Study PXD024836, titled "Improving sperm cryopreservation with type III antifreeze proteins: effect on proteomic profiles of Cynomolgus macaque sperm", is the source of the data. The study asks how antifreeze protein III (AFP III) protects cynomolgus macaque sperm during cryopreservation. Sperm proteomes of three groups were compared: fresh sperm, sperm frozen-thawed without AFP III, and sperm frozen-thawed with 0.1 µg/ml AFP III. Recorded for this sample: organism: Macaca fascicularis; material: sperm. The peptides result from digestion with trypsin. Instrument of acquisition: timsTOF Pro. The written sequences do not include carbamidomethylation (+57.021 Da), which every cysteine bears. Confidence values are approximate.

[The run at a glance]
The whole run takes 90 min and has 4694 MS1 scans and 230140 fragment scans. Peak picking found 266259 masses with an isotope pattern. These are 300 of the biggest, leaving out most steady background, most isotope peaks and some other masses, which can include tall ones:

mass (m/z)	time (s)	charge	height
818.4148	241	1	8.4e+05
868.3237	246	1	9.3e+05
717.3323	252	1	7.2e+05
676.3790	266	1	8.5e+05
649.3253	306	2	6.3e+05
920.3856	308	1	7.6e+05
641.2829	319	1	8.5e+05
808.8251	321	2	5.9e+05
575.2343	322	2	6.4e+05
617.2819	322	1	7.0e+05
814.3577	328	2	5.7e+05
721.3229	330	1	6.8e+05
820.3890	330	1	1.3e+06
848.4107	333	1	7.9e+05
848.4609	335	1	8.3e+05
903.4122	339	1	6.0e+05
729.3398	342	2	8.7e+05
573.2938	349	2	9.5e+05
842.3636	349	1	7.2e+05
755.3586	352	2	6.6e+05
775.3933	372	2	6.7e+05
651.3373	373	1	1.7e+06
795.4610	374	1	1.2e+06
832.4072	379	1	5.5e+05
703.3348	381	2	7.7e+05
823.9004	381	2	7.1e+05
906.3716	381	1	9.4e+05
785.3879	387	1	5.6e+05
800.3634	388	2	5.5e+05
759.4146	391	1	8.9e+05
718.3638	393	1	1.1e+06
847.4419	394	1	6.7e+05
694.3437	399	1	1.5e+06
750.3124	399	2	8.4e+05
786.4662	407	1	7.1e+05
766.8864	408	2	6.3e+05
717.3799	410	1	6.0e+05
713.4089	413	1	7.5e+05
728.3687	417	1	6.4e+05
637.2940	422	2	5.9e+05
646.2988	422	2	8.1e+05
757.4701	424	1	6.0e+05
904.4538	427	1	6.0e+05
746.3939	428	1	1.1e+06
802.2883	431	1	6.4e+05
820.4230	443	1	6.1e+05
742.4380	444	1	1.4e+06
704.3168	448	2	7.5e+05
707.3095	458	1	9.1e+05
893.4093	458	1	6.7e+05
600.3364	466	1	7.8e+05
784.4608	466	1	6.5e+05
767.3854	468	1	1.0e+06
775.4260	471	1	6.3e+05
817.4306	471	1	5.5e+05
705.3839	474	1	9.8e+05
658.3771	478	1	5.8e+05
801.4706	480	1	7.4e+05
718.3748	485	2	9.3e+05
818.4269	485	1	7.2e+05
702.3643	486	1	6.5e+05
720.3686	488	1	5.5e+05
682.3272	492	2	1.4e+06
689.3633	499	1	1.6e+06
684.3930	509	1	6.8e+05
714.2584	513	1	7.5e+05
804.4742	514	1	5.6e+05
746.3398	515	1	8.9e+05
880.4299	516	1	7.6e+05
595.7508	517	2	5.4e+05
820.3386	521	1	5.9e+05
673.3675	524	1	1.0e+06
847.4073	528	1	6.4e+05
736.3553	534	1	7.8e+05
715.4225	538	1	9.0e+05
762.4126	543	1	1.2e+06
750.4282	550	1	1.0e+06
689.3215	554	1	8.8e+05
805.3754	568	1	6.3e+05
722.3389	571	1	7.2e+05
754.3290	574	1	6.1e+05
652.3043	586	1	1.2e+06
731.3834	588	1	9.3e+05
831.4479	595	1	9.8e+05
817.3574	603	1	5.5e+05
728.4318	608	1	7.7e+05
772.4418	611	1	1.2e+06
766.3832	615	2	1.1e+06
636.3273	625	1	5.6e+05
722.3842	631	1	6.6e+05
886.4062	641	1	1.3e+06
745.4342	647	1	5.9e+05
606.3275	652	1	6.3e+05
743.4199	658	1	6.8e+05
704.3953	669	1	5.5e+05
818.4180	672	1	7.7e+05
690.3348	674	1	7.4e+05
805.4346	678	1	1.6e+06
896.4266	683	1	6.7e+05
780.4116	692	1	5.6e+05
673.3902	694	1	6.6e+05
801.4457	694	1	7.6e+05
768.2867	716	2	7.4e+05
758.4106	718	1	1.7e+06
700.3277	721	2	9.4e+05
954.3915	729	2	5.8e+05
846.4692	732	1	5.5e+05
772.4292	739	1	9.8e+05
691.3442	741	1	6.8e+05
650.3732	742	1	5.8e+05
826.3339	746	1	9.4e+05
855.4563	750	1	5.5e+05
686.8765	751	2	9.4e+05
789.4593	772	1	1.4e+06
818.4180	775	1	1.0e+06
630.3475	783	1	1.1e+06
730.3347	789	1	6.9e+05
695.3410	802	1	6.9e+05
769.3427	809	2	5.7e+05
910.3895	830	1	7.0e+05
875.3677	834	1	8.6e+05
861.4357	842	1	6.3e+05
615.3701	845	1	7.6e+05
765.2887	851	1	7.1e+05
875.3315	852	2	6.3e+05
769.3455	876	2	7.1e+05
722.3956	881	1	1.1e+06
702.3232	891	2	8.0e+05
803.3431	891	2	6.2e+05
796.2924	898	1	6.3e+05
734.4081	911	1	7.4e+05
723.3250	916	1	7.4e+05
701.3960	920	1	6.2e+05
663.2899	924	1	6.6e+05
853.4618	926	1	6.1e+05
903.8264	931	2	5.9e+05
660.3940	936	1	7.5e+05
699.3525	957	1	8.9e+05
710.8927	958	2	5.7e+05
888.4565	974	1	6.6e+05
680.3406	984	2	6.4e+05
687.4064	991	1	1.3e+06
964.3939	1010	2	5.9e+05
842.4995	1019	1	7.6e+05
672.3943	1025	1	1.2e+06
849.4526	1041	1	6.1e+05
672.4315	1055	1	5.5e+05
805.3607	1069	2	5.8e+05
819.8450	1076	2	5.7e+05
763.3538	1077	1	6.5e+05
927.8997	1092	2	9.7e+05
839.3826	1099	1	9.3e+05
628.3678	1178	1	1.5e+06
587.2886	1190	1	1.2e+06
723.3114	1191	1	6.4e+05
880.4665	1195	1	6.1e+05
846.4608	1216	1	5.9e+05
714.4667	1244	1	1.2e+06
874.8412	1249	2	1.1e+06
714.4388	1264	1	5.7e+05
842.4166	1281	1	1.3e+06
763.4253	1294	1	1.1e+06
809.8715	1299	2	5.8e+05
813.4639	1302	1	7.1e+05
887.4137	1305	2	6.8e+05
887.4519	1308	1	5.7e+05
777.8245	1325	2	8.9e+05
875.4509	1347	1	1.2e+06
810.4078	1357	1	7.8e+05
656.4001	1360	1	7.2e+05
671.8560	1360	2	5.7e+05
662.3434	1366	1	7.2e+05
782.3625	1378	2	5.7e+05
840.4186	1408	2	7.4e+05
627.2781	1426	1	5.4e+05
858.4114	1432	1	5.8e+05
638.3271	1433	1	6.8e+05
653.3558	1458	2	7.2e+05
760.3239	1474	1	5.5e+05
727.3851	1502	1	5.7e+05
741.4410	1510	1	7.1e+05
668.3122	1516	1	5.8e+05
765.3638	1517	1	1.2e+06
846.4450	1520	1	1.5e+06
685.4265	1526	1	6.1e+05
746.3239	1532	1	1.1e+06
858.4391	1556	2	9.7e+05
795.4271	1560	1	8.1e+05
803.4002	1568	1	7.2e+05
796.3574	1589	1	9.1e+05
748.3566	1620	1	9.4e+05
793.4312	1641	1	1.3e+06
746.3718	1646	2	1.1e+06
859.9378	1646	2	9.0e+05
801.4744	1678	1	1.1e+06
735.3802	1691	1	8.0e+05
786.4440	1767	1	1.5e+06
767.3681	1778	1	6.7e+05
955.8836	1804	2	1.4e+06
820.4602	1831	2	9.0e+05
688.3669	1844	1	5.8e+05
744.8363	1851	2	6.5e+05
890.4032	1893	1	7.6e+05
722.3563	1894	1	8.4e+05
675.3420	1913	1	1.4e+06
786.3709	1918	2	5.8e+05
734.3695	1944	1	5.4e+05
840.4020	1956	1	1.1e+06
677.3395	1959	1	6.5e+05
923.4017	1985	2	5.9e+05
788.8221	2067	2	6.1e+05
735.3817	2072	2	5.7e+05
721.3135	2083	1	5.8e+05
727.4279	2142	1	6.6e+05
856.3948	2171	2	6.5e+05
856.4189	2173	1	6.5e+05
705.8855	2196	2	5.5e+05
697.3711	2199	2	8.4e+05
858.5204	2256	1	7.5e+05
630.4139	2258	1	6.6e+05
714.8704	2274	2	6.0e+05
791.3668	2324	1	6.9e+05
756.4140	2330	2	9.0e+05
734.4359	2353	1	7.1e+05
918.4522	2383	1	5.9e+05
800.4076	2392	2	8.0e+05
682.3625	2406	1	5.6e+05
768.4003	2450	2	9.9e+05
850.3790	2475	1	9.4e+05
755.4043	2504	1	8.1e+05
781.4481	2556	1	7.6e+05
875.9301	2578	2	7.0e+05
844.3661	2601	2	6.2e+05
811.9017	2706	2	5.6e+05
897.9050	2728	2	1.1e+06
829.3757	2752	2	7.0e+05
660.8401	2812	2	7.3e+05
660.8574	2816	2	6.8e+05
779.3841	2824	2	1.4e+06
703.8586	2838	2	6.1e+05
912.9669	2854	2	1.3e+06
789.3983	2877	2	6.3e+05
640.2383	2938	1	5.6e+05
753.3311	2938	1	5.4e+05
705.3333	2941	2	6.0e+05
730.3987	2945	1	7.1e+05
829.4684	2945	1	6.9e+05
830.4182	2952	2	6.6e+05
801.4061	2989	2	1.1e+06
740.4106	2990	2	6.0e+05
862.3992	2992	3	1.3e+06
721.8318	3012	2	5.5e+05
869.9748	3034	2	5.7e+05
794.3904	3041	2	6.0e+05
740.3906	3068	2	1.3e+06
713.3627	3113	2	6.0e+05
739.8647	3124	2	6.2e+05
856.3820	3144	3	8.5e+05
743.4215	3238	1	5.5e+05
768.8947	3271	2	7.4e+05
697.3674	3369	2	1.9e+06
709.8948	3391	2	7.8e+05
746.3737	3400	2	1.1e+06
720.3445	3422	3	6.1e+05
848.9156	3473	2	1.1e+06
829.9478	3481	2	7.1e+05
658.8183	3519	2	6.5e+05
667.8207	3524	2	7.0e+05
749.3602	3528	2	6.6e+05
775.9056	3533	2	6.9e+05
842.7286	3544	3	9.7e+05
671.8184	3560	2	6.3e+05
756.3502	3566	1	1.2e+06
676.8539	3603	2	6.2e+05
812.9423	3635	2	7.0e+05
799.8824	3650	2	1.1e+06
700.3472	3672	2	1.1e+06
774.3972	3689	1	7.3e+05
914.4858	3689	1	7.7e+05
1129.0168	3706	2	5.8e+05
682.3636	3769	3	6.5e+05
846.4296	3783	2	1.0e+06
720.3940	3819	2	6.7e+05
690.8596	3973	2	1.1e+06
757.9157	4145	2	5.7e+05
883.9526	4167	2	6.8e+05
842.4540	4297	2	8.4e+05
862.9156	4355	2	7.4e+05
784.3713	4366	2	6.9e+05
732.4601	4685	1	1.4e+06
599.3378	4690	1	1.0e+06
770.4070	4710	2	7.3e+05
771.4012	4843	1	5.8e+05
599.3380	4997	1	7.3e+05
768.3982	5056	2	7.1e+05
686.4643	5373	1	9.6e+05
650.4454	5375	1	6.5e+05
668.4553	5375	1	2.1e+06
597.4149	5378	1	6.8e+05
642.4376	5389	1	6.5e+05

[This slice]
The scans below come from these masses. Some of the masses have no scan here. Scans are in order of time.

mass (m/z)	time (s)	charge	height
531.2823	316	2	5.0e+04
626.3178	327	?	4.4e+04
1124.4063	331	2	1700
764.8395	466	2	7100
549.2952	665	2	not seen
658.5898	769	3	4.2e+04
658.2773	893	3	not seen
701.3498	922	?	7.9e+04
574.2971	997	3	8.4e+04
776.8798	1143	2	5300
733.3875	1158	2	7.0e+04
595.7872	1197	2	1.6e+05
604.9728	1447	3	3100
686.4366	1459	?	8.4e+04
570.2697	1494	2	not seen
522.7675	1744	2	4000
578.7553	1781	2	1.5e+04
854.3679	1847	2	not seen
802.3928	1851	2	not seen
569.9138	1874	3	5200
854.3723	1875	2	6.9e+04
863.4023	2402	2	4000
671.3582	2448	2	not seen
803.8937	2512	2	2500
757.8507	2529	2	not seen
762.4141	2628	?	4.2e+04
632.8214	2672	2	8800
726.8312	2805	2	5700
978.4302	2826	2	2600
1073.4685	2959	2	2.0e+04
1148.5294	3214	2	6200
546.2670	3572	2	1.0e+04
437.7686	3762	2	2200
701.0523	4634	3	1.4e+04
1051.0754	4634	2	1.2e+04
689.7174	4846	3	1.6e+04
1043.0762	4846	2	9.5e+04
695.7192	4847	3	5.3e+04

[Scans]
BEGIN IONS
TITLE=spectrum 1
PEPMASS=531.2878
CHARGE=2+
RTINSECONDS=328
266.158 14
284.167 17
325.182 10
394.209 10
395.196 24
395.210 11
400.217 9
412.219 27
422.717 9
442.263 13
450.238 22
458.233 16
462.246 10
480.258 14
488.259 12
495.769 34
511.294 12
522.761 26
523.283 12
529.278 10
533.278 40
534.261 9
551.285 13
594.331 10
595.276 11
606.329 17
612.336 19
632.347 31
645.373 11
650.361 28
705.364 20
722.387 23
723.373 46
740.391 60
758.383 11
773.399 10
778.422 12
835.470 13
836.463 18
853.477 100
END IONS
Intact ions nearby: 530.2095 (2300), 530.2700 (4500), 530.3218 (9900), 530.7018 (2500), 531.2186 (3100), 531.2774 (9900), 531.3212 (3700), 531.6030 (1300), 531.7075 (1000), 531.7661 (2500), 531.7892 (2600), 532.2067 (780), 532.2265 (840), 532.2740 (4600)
Peptide call: AHLQTVQHK
Match confidence: 50%
Competing matches: AHIQTVQHK, 50%
What each peak is, taking the likeliest candidate: 266.158 is y2-H2O, 284.167 is y2, 395.196 is y3-NH3, 412.219 is y3, 450.238 is b4, 458.233 is b8++, 495.769 is y8++, 511.294 is y4, 533.278 is b5-H2O, 534.261 is b5-NH3, 551.285 is b5, 594.331 is y5-H2O, 612.336 is y5, 632.347 is b6-H2O, 722.387 is y6-H2O, 723.373 is y6-NH3, 740.391 is y6, 835.470 is y7-H2O, 853.477 is y7

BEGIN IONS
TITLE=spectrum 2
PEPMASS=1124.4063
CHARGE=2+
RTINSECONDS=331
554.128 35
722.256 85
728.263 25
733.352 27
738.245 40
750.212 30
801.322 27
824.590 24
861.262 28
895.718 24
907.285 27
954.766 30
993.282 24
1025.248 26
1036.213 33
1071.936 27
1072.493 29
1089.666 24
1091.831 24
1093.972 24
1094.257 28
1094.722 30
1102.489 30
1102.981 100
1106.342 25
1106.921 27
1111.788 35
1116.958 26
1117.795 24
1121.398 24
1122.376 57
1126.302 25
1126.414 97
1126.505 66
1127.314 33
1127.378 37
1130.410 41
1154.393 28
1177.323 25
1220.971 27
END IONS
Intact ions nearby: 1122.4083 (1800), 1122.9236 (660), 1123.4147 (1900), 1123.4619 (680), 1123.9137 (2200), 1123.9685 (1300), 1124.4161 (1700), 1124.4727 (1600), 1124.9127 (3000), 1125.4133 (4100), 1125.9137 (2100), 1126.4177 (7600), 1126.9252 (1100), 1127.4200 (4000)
Peptide call: unknown

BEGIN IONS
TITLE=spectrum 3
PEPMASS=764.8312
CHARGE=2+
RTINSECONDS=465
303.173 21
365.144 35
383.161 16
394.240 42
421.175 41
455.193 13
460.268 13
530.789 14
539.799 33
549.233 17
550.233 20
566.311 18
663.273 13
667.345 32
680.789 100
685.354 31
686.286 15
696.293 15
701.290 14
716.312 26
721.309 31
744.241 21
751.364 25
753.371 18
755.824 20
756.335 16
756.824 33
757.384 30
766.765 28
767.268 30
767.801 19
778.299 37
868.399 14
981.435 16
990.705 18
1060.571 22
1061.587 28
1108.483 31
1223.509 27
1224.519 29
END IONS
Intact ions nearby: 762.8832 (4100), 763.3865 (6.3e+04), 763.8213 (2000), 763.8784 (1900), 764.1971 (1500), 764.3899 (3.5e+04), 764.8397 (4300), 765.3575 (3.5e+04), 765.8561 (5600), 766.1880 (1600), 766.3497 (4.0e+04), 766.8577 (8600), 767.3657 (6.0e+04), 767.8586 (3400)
Peptide call: PAHDQNDYEVGQR
Match confidence: 99%
What each peak is: 303.173 is y2, 421.175 is b4, 549.233 is b5, 663.273 is b6, 680.789 is y11++, 716.312 is y12++, 751.364 is y6, 755.824 is parent-H2O++, 778.299 is b7, 1108.483 is y9, 1223.509 is y10, 1224.519 is y10 isotope

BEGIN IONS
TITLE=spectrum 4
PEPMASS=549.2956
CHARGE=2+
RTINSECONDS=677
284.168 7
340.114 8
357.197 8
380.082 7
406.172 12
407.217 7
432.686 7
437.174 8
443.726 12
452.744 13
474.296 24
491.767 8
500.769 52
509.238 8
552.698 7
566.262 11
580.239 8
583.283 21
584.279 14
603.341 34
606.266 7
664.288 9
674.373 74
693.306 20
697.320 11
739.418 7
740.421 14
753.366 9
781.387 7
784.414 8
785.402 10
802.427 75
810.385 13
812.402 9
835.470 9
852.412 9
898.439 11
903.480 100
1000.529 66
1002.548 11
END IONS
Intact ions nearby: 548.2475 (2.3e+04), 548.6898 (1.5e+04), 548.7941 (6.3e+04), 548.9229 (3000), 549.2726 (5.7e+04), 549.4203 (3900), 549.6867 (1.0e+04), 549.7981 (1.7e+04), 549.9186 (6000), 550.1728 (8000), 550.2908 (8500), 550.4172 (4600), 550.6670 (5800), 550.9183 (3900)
Peptide call: PPTQAESVIR
Match confidence: 99%
What each peak is: 443.726 is y8-NH3++, 474.296 is y4, 491.767 is y9-H2O++, 500.769 is y9++, 603.341 is y5, 674.373 is y6, 693.306 is b7-H2O, 784.414 is y7-H2O, 785.402 is y7-NH3, 802.427 is y7, 810.385 is b8, 903.480 is y8, 1000.529 is y9

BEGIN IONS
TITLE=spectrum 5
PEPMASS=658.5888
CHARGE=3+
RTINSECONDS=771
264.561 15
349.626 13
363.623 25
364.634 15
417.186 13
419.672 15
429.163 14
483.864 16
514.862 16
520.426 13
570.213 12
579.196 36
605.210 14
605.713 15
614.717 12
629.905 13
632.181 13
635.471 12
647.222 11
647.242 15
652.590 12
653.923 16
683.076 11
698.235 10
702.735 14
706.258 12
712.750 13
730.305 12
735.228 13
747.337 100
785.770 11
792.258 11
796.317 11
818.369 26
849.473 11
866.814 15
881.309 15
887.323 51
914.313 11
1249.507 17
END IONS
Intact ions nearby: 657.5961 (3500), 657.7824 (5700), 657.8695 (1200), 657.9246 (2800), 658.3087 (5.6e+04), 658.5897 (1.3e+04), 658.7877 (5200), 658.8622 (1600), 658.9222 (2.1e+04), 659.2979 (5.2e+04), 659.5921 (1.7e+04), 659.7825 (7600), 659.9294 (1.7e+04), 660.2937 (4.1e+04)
Peptide call: NCHCENGWAPPNCETK
Match confidence: 40%
Competing matches: DHDNEEYCQNSGRHGR, 5%
What each peak is, taking the likeliest candidate: 605.210 is b10-NH3++, 605.713 is b10-NH3++ isotope, 652.590 is parent-H2O+++, 730.305 is y6-H2O

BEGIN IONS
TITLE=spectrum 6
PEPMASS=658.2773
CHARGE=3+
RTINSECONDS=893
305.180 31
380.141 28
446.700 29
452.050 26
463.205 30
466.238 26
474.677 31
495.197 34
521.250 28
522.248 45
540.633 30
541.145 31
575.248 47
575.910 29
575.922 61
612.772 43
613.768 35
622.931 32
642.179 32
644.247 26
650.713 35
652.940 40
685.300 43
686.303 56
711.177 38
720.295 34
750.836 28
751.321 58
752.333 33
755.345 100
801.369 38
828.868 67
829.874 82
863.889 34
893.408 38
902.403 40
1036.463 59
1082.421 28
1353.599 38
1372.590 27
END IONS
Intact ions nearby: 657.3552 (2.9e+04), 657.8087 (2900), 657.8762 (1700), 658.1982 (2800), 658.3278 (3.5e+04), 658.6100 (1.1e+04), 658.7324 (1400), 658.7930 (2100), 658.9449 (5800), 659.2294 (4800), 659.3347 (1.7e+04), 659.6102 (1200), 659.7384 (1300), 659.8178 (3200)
Peptide call: SCS(-h2o)GVEFSTSGHAYTDTGK
Match confidence: 20%
Competing matches: S(-h2o)CSGVEFSTSGHAYTDTGK, 20%
What each peak is, taking the likeliest candidate: 305.180 is y3, 380.141 is internal YTD, 446.700 is y8++, 521.250 is y5, 575.922 is y17+++, 612.772 is y12++, 686.303 is y13++, 750.836 is y14++, 755.345 is y7, 828.868 is y16++, 1036.463 is y10, 1353.599 is y13-H2O

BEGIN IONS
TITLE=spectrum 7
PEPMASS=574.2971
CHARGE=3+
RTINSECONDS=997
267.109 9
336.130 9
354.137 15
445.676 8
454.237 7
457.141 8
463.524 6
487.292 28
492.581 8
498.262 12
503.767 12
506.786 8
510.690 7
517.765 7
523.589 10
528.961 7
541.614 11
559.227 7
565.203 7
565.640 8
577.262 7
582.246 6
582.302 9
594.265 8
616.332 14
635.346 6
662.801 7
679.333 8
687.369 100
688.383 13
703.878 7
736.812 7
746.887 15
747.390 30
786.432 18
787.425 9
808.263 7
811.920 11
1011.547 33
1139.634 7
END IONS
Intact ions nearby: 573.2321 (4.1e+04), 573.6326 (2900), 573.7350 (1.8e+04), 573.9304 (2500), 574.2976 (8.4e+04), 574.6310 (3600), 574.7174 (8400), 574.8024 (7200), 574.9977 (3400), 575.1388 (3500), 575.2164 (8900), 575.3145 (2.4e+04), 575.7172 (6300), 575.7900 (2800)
Peptide call: VESHEKPQVAEALQR
Match confidence: 99%
What each peak is: 354.137 is internal ESH, 487.292 is y4, 498.262 is y13+++, 517.765 is b9++, 582.246 is b5, 616.332 is y5, 687.369 is y6, 746.887 is y13++, 786.432 is y7, 1011.547 is y9, 1139.634 is y10

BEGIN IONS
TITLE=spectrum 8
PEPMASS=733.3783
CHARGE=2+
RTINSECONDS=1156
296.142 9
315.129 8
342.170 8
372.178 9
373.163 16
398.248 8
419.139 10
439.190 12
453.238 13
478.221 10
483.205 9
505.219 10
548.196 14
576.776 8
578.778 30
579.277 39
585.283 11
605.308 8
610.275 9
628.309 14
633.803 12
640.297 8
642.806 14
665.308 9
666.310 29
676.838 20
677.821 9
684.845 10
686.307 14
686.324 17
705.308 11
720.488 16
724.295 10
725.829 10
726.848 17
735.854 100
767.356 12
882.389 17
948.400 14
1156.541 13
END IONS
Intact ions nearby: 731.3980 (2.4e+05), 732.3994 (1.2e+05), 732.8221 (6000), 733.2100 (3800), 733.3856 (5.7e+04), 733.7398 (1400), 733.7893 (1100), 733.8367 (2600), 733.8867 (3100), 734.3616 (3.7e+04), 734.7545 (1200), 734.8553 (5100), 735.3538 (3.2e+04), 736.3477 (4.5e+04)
Peptide call: IPVPQQVAQDQDK
Match confidence: 90%
What each peak is: 372.178 is y3-H2O, 373.163 is y3-NH3, 505.219 is y4, 578.778 is y10++, 579.277 is y10++ isotope, 628.309 is y11++, 676.838 is y12++, 686.307 is y6-H2O, 1156.541 is y10

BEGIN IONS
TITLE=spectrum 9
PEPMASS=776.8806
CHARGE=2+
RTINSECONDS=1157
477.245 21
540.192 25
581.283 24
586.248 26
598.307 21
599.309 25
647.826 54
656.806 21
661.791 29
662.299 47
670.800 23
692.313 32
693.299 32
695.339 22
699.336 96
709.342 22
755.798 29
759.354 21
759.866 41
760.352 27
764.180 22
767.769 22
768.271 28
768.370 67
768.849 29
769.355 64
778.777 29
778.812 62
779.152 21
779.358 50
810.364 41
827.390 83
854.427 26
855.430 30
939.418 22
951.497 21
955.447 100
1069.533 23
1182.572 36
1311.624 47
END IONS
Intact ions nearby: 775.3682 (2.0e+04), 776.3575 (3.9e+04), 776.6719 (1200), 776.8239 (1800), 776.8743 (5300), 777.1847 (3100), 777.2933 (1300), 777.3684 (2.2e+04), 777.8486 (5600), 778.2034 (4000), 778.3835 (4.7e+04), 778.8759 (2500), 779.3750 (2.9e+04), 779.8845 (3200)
Peptide call: LQENLQQLQHSTN
Match confidence: 99%
What each peak is: 581.283 is b5-NH3, 586.248 is y5, 598.307 is b5, 699.336 is y6, 709.342 is b6-NH3, 768.370 is parent-NH3++, 810.364 is y7-NH3, 827.390 is y7, 854.427 is b7, 955.447 is y8, 1182.572 is y10, 1311.624 is y11

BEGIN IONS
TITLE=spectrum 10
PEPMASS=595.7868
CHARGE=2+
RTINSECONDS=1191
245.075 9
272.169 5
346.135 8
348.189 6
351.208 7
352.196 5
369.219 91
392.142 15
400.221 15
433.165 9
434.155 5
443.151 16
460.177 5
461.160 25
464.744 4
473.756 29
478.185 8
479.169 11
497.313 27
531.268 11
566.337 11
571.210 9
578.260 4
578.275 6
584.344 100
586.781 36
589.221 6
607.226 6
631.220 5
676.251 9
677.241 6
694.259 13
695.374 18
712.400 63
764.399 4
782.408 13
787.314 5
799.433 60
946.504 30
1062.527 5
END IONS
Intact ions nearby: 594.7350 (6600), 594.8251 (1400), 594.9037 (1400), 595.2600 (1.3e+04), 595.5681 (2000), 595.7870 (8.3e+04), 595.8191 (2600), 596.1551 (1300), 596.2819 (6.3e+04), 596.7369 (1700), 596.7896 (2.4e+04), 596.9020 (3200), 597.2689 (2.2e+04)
Peptide call: EDLLALGSGCR
Match confidence: 25%
Competing matches: EDTRGGNEKGK, 10%
What each peak is, taking the likeliest candidate: 245.075 is b2, 464.744 is y9-H2O++, 473.756 is y9++, 531.268 is y10++, 586.781 is parent-H2O++, 946.504 is y9

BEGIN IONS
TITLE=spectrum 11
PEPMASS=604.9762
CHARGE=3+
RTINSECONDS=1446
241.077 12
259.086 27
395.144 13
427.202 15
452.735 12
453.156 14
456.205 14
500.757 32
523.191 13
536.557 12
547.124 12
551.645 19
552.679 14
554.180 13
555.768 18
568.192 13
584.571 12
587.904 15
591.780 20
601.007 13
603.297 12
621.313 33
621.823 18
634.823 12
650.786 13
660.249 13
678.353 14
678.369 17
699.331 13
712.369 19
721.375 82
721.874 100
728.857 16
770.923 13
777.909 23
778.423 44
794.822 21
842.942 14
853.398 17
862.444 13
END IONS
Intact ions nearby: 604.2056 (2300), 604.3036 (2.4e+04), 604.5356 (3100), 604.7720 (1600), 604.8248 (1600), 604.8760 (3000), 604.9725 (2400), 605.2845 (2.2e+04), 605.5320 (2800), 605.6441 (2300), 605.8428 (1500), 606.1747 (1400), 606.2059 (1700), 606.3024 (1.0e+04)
Peptide call: EEISLLEHEKESELK
Match confidence: 90%
What each peak is: 241.077 is b2-H2O, 555.768 is y9-H2O++, 621.313 is y10++, 712.369 is y12-H2O++, 721.375 is y12++, 721.874 is y12++ isotope, 777.909 is y13++, 862.444 is y7

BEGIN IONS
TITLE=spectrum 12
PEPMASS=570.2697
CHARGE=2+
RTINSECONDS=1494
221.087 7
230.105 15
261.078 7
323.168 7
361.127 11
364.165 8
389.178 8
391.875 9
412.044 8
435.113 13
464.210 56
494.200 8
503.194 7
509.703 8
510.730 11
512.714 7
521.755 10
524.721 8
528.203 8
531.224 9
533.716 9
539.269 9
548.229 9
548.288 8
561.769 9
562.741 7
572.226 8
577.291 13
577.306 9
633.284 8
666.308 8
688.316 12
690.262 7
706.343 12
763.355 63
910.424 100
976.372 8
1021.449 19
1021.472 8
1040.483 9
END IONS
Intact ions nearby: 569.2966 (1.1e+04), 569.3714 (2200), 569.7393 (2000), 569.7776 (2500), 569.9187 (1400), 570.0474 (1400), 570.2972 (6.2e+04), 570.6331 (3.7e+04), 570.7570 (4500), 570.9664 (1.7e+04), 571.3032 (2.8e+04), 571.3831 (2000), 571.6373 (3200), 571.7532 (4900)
Peptide call: TQFGEIGEMK
Match confidence: 99%
What each peak is: 389.178 is y3-H2O, 464.210 is y4, 510.730 is y9-H2O++, 561.769 is parent-NH3++, 577.306 is y5, 688.316 is y6-H2O, 706.343 is y6, 763.355 is y7, 910.424 is y8, 1021.472 is y9-NH3

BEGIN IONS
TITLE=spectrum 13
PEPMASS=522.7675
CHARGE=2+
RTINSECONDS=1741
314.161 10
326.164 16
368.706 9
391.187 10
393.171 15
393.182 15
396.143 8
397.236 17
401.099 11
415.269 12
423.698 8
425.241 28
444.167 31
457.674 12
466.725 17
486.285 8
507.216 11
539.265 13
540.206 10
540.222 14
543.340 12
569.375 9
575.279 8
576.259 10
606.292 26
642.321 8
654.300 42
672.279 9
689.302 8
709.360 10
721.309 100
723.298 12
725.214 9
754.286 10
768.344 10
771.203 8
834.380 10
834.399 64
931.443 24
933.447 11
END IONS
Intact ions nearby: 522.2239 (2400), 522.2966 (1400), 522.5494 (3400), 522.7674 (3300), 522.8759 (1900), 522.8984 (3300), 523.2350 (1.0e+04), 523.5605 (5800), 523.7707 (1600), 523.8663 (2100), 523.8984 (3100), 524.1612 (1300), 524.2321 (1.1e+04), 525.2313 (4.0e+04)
Peptide call: IPLDVNDMK
Match confidence: 99%
What each peak is: 393.182 is y3, 444.167 is internal DVND, 507.216 is y4, 606.292 is y5, 654.300 is internal PLDVND, 721.309 is y6, 834.399 is y7, 931.443 is y8

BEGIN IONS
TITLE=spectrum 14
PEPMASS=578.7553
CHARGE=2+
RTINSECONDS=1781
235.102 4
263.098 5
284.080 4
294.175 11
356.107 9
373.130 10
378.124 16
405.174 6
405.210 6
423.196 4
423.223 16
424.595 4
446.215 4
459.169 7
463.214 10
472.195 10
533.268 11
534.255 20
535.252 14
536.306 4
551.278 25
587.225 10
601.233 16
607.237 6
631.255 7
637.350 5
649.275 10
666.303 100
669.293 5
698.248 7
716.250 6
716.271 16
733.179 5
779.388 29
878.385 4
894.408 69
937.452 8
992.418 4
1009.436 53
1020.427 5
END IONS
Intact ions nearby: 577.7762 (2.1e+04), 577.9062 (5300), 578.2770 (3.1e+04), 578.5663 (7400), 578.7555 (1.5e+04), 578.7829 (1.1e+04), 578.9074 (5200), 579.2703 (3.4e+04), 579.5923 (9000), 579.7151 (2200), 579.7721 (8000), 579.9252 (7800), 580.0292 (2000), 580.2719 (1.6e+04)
Peptide call: FDDIDQEFK
Match confidence: 99%
What each peak is: 235.102 is a2, 263.098 is b2, 294.175 is y2, 373.130 is internal DQE, 378.124 is b3, 405.174 is internal QEF, 405.210 is y3-H2O, 423.223 is y3, 459.169 is internal DDID, 472.195 is internal DIDQ, 533.268 is y4-H2O, 534.255 is y4-NH3, 551.278 is y4, 649.275 is y5-NH3, 666.303 is y5, 716.271 is b6-H2O, 779.388 is y6, 894.408 is y7, 992.418 is y8-NH3, 1009.436 is y8

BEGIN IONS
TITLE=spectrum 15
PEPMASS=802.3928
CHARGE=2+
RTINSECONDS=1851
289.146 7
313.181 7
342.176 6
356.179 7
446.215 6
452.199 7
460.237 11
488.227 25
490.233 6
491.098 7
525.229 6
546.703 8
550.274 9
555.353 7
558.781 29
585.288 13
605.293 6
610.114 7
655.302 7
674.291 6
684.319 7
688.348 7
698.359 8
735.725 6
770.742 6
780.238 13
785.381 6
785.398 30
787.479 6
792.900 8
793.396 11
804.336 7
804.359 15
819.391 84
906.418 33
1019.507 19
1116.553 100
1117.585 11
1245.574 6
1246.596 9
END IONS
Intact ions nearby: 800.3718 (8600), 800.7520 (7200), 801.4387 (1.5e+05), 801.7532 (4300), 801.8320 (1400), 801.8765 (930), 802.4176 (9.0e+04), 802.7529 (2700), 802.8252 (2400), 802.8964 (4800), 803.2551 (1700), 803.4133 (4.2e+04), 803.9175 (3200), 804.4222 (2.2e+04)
Peptide call: ASSIEPLSPGNQEFK
Match confidence: 90%
What each peak is: 460.237 is a5, 488.227 is b5, 550.274 is y10-NH3++, 558.781 is y10++, 585.288 is b6, 698.359 is b7, 785.398 is b8, 793.396 is parent-H2O++, 819.391 is y7, 906.418 is y8, 1019.507 is y9, 1116.553 is y10, 1245.574 is y11

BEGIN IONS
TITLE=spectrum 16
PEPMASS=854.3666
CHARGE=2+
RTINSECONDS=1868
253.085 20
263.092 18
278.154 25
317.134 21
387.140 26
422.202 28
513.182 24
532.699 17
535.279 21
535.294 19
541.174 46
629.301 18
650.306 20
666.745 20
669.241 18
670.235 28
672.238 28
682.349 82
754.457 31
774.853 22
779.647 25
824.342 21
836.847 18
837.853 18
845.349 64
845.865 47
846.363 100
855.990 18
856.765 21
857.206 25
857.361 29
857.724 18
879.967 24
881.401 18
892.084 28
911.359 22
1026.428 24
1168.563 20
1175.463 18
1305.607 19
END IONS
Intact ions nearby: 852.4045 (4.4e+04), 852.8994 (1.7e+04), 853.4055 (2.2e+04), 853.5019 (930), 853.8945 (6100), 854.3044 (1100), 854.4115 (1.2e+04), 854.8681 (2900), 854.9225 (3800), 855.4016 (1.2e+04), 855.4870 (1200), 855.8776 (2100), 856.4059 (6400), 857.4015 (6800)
Peptide call: CQDHQELDFISGMK
Match confidence: 99%
What each peak is: 278.154 is y2, 422.202 is y4, 513.182 is a4, 535.294 is y5, 541.174 is b4, 669.241 is b5, 682.349 is y6, 845.349 is parent-H2O++, 845.865 is parent-NH3++, 911.359 is b7

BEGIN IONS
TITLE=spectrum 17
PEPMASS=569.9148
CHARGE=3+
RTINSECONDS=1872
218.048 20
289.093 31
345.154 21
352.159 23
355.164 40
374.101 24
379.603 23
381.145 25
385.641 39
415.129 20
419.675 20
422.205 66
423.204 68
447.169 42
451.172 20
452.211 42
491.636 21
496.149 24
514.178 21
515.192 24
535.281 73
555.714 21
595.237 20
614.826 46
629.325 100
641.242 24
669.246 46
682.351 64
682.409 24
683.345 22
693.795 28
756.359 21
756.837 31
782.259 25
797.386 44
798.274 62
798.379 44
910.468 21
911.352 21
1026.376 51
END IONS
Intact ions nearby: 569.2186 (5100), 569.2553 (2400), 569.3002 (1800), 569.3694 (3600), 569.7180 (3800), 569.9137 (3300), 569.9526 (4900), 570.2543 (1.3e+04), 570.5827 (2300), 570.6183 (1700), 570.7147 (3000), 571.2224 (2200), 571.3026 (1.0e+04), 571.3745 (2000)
Same neutral mass as scan 16, in a different charge state and at about the same time. The peaks in common include scan 16's b5, b7, y4, y5 and y6.
Peptide call: CQDHQELDFISGMK
Match confidence: 99%
What each peak is: 289.093 is b2, 381.145 is internal QDH, 422.205 is y4, 447.169 is b7-H2O++, 535.281 is y5, 641.242 is a5, 669.246 is b5, 682.351 is y6, 797.386 is y7, 798.274 is b6, 910.468 is y8, 911.352 is b7, 1026.376 is b8

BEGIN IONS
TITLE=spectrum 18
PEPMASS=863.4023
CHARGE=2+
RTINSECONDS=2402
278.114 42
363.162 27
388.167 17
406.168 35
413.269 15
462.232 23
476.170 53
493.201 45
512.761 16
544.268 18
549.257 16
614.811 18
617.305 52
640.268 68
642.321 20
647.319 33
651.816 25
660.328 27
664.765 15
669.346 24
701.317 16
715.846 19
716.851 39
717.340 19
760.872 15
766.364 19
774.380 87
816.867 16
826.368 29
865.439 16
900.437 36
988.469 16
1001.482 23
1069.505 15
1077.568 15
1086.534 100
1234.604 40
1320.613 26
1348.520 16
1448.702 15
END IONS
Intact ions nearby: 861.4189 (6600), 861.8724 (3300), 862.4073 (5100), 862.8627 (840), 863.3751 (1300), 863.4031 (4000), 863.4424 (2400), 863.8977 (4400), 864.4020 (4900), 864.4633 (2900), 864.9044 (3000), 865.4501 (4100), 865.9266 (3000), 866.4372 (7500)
Peptide call: KVNAEGSVDSVFSQVC
Match confidence: 90%
What each peak is: 278.114 is y2, 363.162 is internal FSQ, 406.168 is y3, 462.232 is internal VFSQ, 476.170 is y4-NH3, 493.201 is y4, 617.305 is b12++, 640.268 is y5, 651.816 is b13-H2O++, 715.846 is b14-H2O++, 774.380 is b15++, 826.368 is y7, 900.437 is b9, 1069.505 is b11-NH3, 1086.534 is b11, 1320.613 is b13, 1448.702 is b14

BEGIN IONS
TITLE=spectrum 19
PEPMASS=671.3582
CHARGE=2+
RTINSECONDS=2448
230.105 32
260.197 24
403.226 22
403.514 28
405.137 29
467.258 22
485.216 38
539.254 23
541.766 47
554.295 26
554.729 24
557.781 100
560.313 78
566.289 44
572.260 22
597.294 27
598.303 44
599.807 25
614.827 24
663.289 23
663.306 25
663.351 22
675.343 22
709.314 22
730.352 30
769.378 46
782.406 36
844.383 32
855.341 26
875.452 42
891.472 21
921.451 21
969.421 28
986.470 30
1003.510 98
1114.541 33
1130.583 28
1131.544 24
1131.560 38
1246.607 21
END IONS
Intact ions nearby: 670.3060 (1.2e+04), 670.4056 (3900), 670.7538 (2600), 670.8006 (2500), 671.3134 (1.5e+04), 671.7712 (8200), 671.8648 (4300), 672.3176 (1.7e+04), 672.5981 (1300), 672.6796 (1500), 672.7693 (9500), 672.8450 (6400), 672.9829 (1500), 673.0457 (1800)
Peptide call: PLQQSLDHYLK
Match confidence: 99%
What each peak is: 260.197 is y2, 467.258 is b4, 541.766 is b9++, 554.295 is b5, 557.781 is y9-NH3++, 560.313 is y4, 566.289 is y9++, 598.303 is b10++, 675.343 is y5, 782.406 is b7, 875.452 is y7, 986.470 is y8-NH3, 1003.510 is y8, 1114.541 is y9-NH3, 1131.560 is y9

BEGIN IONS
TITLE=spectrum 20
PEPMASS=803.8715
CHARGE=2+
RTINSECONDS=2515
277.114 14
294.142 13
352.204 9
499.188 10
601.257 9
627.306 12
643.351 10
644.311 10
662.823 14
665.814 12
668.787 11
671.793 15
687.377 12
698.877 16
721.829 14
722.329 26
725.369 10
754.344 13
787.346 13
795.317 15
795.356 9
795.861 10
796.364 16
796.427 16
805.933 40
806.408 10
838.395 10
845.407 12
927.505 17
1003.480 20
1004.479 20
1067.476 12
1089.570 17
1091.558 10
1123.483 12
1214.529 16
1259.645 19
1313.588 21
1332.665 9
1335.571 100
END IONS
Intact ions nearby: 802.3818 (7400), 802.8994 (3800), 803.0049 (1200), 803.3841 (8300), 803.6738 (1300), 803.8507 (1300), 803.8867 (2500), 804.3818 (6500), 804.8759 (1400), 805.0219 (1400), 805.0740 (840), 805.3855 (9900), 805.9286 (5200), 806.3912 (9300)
Peptide call: VFNDQSASDHIVQF
Match confidence: 90%
What each peak is: 277.114 is y2-NH3, 294.142 is y2, 643.351 is y5, 671.793 is y12-H2O++, 754.344 is y13++, 795.356 is parent-NH3++, 795.861 is parent-NH3++ isotope, 796.364 is parent-NH3++ 2nd isotope, 845.407 is y7, 1003.480 is y9, 1004.479 is y9 isotope, 1214.529 is b11, 1313.588 is b12

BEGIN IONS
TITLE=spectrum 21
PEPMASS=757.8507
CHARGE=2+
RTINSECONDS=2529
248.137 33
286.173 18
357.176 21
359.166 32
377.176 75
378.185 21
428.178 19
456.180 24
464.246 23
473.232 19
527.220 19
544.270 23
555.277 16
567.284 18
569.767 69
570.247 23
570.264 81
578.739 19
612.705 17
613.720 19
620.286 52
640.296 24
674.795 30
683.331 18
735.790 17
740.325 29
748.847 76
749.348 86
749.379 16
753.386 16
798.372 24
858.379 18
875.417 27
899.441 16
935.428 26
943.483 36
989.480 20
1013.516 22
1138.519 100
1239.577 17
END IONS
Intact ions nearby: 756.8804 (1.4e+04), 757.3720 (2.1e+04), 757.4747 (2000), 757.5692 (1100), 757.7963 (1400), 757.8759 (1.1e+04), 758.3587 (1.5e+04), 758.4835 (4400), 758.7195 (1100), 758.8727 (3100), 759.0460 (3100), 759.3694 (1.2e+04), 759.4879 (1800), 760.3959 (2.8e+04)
Peptide call: QFTPCQLLADHAN
Match confidence: 99%
What each peak is: 248.137 is a2, 359.166 is b3-H2O, 377.176 is b3, 456.180 is y4, 527.220 is y5, 569.767 is y10++, 570.264 is y10++ isotope, 620.286 is y11++, 640.296 is y6, 748.847 is parent-H2O++, 749.348 is parent-NH3++, 753.386 is y7, 858.379 is b7-NH3, 875.417 is b7, 1138.519 is y10, 1239.577 is y11

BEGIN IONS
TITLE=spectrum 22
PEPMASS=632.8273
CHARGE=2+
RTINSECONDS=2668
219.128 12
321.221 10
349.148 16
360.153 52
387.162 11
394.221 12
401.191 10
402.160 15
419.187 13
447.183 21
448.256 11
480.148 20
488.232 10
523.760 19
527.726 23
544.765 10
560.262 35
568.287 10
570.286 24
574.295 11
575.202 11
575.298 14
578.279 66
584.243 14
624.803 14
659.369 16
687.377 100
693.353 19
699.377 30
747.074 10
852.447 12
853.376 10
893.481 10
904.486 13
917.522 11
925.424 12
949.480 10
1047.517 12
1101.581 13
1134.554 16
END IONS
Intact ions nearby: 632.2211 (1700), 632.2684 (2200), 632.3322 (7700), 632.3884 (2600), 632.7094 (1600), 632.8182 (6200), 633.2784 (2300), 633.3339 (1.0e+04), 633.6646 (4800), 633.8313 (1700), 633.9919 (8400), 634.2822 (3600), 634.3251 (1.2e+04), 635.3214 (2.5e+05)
Peptide call: YGQKPLPFDSL
Match confidence: 99%
What each peak is: 349.148 is b3, 360.153 is internal PFD, 447.183 is internal PFDS, 523.760 is b9++, 560.262 is y5-H2O, 570.286 is internal PLPFD, 574.295 is b5, 578.279 is y5, 687.377 is b6, 1101.581 is y10

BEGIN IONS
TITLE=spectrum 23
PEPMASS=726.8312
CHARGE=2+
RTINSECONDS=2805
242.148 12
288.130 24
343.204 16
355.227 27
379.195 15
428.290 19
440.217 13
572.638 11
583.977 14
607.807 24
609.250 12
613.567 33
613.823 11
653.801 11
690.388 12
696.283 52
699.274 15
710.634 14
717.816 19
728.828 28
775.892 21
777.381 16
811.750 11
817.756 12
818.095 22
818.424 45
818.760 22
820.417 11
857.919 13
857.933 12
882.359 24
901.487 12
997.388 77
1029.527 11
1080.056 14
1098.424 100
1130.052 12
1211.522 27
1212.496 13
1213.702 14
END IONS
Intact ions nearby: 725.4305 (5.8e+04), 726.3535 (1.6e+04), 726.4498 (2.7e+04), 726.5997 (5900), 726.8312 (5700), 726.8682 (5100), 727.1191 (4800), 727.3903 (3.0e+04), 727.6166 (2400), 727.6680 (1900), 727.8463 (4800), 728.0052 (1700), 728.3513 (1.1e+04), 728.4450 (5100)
Peptide call: GALLTDWSDDTMK
Match confidence: 99%
What each peak is: 242.148 is b3, 355.227 is b4, 379.195 is y3, 609.250 is y5, 653.801 is y11-H2O++, 696.283 is y6, 717.816 is parent-H2O++, 882.359 is y7, 997.388 is y8, 1098.424 is y9, 1211.522 is y10

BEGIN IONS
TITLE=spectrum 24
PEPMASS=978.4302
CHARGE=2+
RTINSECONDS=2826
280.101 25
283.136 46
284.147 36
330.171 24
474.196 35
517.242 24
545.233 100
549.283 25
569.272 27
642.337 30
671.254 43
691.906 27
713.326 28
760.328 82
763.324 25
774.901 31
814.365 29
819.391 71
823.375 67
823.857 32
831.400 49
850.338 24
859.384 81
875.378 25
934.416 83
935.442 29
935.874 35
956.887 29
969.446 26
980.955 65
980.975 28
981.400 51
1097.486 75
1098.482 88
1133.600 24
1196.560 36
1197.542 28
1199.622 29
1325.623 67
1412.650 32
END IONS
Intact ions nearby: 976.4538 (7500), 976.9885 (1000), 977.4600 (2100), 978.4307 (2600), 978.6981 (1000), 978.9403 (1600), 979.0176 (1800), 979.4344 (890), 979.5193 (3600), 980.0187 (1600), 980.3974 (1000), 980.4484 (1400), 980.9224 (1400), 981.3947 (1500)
Peptide call: unassigned

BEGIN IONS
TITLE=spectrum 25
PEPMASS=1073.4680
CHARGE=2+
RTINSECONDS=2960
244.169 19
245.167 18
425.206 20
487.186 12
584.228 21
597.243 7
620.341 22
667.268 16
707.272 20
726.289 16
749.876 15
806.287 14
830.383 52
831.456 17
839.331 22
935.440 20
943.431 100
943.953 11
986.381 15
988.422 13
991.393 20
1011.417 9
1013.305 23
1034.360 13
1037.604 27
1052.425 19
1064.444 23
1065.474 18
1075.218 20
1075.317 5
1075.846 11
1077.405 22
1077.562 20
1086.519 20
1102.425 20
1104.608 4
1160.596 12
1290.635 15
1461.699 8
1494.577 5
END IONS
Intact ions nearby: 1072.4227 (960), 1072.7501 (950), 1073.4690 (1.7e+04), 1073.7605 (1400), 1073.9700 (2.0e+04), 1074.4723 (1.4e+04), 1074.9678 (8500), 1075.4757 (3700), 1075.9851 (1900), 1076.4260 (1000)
Peptide call: EMPEPTGDEPEDTVFEVPK
Match confidence: 90%
What each peak is: 244.169 is y2, 425.206 is internal PEPT, 487.186 is b4, 584.228 is b5, 667.268 is b6-H2O, 830.383 is y15++, 839.331 is b8-H2O, 943.431 is y17++, 986.381 is b9, 1160.596 is y10, 1461.699 is y13

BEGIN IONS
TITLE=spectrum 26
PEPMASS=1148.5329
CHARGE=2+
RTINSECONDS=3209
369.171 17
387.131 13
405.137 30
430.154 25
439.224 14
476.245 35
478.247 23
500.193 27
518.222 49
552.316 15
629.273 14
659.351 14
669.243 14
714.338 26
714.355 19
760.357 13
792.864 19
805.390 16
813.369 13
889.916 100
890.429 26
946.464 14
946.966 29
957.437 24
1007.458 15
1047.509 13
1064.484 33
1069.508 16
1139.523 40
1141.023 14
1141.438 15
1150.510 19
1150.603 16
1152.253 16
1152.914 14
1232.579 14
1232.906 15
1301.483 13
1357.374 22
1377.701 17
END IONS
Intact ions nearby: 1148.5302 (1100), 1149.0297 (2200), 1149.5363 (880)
Peptide call: AMDSLPVNQLYGSDSLETAER
Match confidence: 90%
What each peak is: 387.131 is b4-H2O, 405.137 is b4, 439.224 is internal PVNQ, 476.245 is y4, 518.222 is b5, 714.355 is b7, 805.390 is y7, 889.916 is y16++, 946.464 is y17++, 946.966 is y17++ isotope, 1007.458 is y9, 1047.509 is y19++, 1064.484 is y10, 1069.508 is b10, 1139.523 is parent-H2O++, 1232.579 is b11

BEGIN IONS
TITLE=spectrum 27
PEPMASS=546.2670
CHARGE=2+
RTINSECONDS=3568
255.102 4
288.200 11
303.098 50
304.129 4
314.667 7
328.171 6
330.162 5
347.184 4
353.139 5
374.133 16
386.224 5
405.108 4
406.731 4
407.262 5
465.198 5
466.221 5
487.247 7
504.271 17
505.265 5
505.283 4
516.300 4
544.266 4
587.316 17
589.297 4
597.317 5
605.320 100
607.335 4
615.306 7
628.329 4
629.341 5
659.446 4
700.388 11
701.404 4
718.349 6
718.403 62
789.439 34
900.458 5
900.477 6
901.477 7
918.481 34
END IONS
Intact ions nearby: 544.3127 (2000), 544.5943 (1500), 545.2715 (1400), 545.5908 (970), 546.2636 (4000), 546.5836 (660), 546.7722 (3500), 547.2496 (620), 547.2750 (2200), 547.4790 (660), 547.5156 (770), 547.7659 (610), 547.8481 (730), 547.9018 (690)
Peptide call: (ac)-MEAITSELR
Match confidence: 99%
What each peak is: 288.200 is y2, 303.098 is b2, 330.162 is internal SEL, 374.133 is b3, 487.247 is y4-NH3, 504.271 is y4, 605.320 is y5, 700.388 is y6-H2O, 718.403 is y6, 789.439 is y7, 900.477 is y8-H2O, 901.477 is y8-H2O isotope, 918.481 is y8

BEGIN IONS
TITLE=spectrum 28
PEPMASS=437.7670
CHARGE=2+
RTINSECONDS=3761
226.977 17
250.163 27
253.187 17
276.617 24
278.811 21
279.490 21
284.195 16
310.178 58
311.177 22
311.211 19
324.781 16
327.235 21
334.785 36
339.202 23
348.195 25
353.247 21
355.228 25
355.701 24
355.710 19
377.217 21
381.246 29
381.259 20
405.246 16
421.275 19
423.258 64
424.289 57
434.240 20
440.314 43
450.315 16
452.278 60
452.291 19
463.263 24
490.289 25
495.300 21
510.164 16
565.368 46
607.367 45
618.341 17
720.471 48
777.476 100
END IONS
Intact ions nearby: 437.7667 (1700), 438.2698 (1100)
Peptide call: unknown

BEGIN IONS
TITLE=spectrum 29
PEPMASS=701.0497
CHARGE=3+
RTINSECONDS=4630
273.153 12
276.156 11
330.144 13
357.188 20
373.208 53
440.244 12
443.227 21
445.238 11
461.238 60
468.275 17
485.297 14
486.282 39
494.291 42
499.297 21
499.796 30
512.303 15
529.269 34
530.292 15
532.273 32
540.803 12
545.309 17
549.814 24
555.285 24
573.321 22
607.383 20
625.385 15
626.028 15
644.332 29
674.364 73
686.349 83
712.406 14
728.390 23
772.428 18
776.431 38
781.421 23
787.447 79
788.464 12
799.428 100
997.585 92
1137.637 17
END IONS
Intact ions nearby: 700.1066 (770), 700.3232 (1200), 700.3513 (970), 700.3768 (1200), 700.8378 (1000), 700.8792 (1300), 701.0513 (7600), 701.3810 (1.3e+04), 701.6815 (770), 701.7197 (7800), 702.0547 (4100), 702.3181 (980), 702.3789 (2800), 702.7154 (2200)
Peptide call: VM(ox)TIAPGLFGTPLLTSLPEK
Match confidence: 99%
What each peak is: 276.156 is y2, 330.144 is b3-H2O, 373.208 is y3, 443.227 is b4-H2O, 461.238 is b4, 468.275 is y4-H2O, 486.282 is y4, 499.297 is y9++, 512.303 is internal PLLTS, 532.273 is b5, 540.803 is y10-H2O++, 549.814 is y10++, 573.321 is y5, 625.385 is internal PLLTSL, 674.364 is y6, 686.349 is b7, 728.390 is y14-NH3++, 776.431 is y15-H2O++, 781.421 is b8-H2O, 787.447 is y7, 799.428 is b8, 997.585 is y9, 1137.637 is y11-H2O

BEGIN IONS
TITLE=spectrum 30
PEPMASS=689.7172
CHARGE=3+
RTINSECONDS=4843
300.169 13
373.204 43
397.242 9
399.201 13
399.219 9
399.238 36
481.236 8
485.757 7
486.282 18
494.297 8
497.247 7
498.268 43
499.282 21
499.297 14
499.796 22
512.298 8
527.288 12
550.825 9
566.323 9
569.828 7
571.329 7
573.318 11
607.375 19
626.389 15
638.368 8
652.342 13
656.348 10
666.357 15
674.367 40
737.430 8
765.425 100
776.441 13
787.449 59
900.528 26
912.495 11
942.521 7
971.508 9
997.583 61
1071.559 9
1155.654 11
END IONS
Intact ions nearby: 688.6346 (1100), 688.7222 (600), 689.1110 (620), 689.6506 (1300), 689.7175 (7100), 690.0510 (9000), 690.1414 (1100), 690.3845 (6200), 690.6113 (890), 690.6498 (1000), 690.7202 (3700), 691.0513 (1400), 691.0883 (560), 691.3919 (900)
Compared with scan 29, this peptide measures about 34.00 Da lighter. The peaks in common include that scan's y3, y4, y5, y6, y7, y9 and y9++. Shifted by that mass: that scan's b5 to 498.268, b7 to 652.342, b8 to 765.425.
Peptide call: VMT(-h2o)IAPGLFGTPLLTSLPEK
Match confidence: 80%
What each peak is: 373.204 is y3, 399.201 is internal MT(-h2o)IA, 399.219 is internal TSLP, 486.282 is y4, 498.268 is b5, 499.297 is y9++, 573.318 is y5, 652.342 is b7, 656.348 is y6-H2O, 674.367 is y6, 737.430 is a8, 765.425 is b8, 776.441 is y15-H2O++, 787.449 is y7, 900.528 is y8, 912.495 is b9, 997.583 is y9, 1155.654 is y11

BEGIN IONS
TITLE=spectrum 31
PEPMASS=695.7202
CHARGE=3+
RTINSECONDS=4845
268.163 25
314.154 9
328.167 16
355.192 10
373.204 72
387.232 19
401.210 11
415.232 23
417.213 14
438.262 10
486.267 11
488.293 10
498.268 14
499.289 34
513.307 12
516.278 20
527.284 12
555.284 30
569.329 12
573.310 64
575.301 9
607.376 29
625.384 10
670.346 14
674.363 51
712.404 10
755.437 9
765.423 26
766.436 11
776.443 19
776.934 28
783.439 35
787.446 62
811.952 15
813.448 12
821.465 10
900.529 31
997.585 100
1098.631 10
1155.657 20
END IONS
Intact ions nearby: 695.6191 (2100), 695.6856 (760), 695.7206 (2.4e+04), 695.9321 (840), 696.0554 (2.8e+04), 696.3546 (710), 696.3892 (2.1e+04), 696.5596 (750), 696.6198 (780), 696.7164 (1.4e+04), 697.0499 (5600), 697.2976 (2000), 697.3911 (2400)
Against scan 29, the neutral mass is about 15.99 Da lighter. Recurring here: that scan's y3, y5, y6, y7, y9 and y9++. Shifted by that mass: scan 29's b5 to 516.278, b7 to 670.346, b8 to 783.439.
Peptide call: VMTIAPGLFGTPLLTSLPEK
Match confidence: 99%
What each peak is: 268.163 is internal PGL, 314.154 is b3-H2O, 355.192 is y3-H2O, 373.204 is y3, 415.232 is internal PGLF, 417.213 is internal MTIA, 498.268 is b5-H2O, 499.289 is y9++, 516.278 is b5, 569.329 is y11-H2O++, 573.310 is y5, 625.384 is internal PLLTSL, 670.346 is b7, 674.363 is y6, 755.437 is a8, 765.423 is b8-H2O, 776.443 is y15-H2O++, 776.934 is y15-NH3++, 783.439 is b8, 787.446 is y7, 811.952 is y16-H2O++, 900.529 is y8, 997.585 is y9, 1098.631 is y10, 1155.657 is y11

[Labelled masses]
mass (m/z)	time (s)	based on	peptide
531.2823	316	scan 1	AHLQTVQHK (I or L uncertain)
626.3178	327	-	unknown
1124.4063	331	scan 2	unknown
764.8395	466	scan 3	PAHDQNDYEVGQR
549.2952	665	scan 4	PPTQAESVIR
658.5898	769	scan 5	NCHCENGWAPPNCETK (only a guess)
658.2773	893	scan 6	SCS(-h2o)GVEFSTSGHAYTDTGK (only a guess)
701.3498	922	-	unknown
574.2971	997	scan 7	VESHEKPQVAEALQR
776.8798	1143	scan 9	LQENLQQLQHSTN
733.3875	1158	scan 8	IPVPQQVAQDQDK
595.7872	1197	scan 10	EDLLALGSGCR (only a guess)
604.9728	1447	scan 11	EEISLLEHEKESELK
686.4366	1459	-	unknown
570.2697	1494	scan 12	TQFGEIGEMK
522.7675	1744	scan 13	IPLDVNDMK
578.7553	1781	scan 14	FDDIDQEFK
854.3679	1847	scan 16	CQDHQELDFISGMK
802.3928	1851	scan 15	ASSIEPLSPGNQEFK
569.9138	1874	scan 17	CQDHQELDFISGMK
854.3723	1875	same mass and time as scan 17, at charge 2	CQDHQELDFISGMK
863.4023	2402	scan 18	KVNAEGSVDSVFSQVC
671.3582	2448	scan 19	PLQQSLDHYLK
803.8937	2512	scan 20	VFNDQSASDHIVQF
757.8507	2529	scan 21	QFTPCQLLADHAN
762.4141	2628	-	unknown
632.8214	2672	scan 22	YGQKPLPFDSL
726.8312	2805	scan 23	GALLTDWSDDTMK
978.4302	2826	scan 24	unknown
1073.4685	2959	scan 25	EMPEPTGDEPEDTVFEVPK
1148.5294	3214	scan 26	AMDSLPVNQLYGSDSLETAER
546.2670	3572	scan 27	(ac)-MEAITSELR
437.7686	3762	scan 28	unknown
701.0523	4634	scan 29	VM(ox)TIAPGLFGTPLLTSLPEK
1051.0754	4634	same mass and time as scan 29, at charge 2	VM(ox)TIAPGLFGTPLLTSLPEK
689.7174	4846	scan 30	VMT(-h2o)IAPGLFGTPLLTSLPEK (uncertain)
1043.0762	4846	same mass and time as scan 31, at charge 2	VMTIAPGLFGTPLLTSLPEK
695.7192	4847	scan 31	VMTIAPGLFGTPLLTSLPEK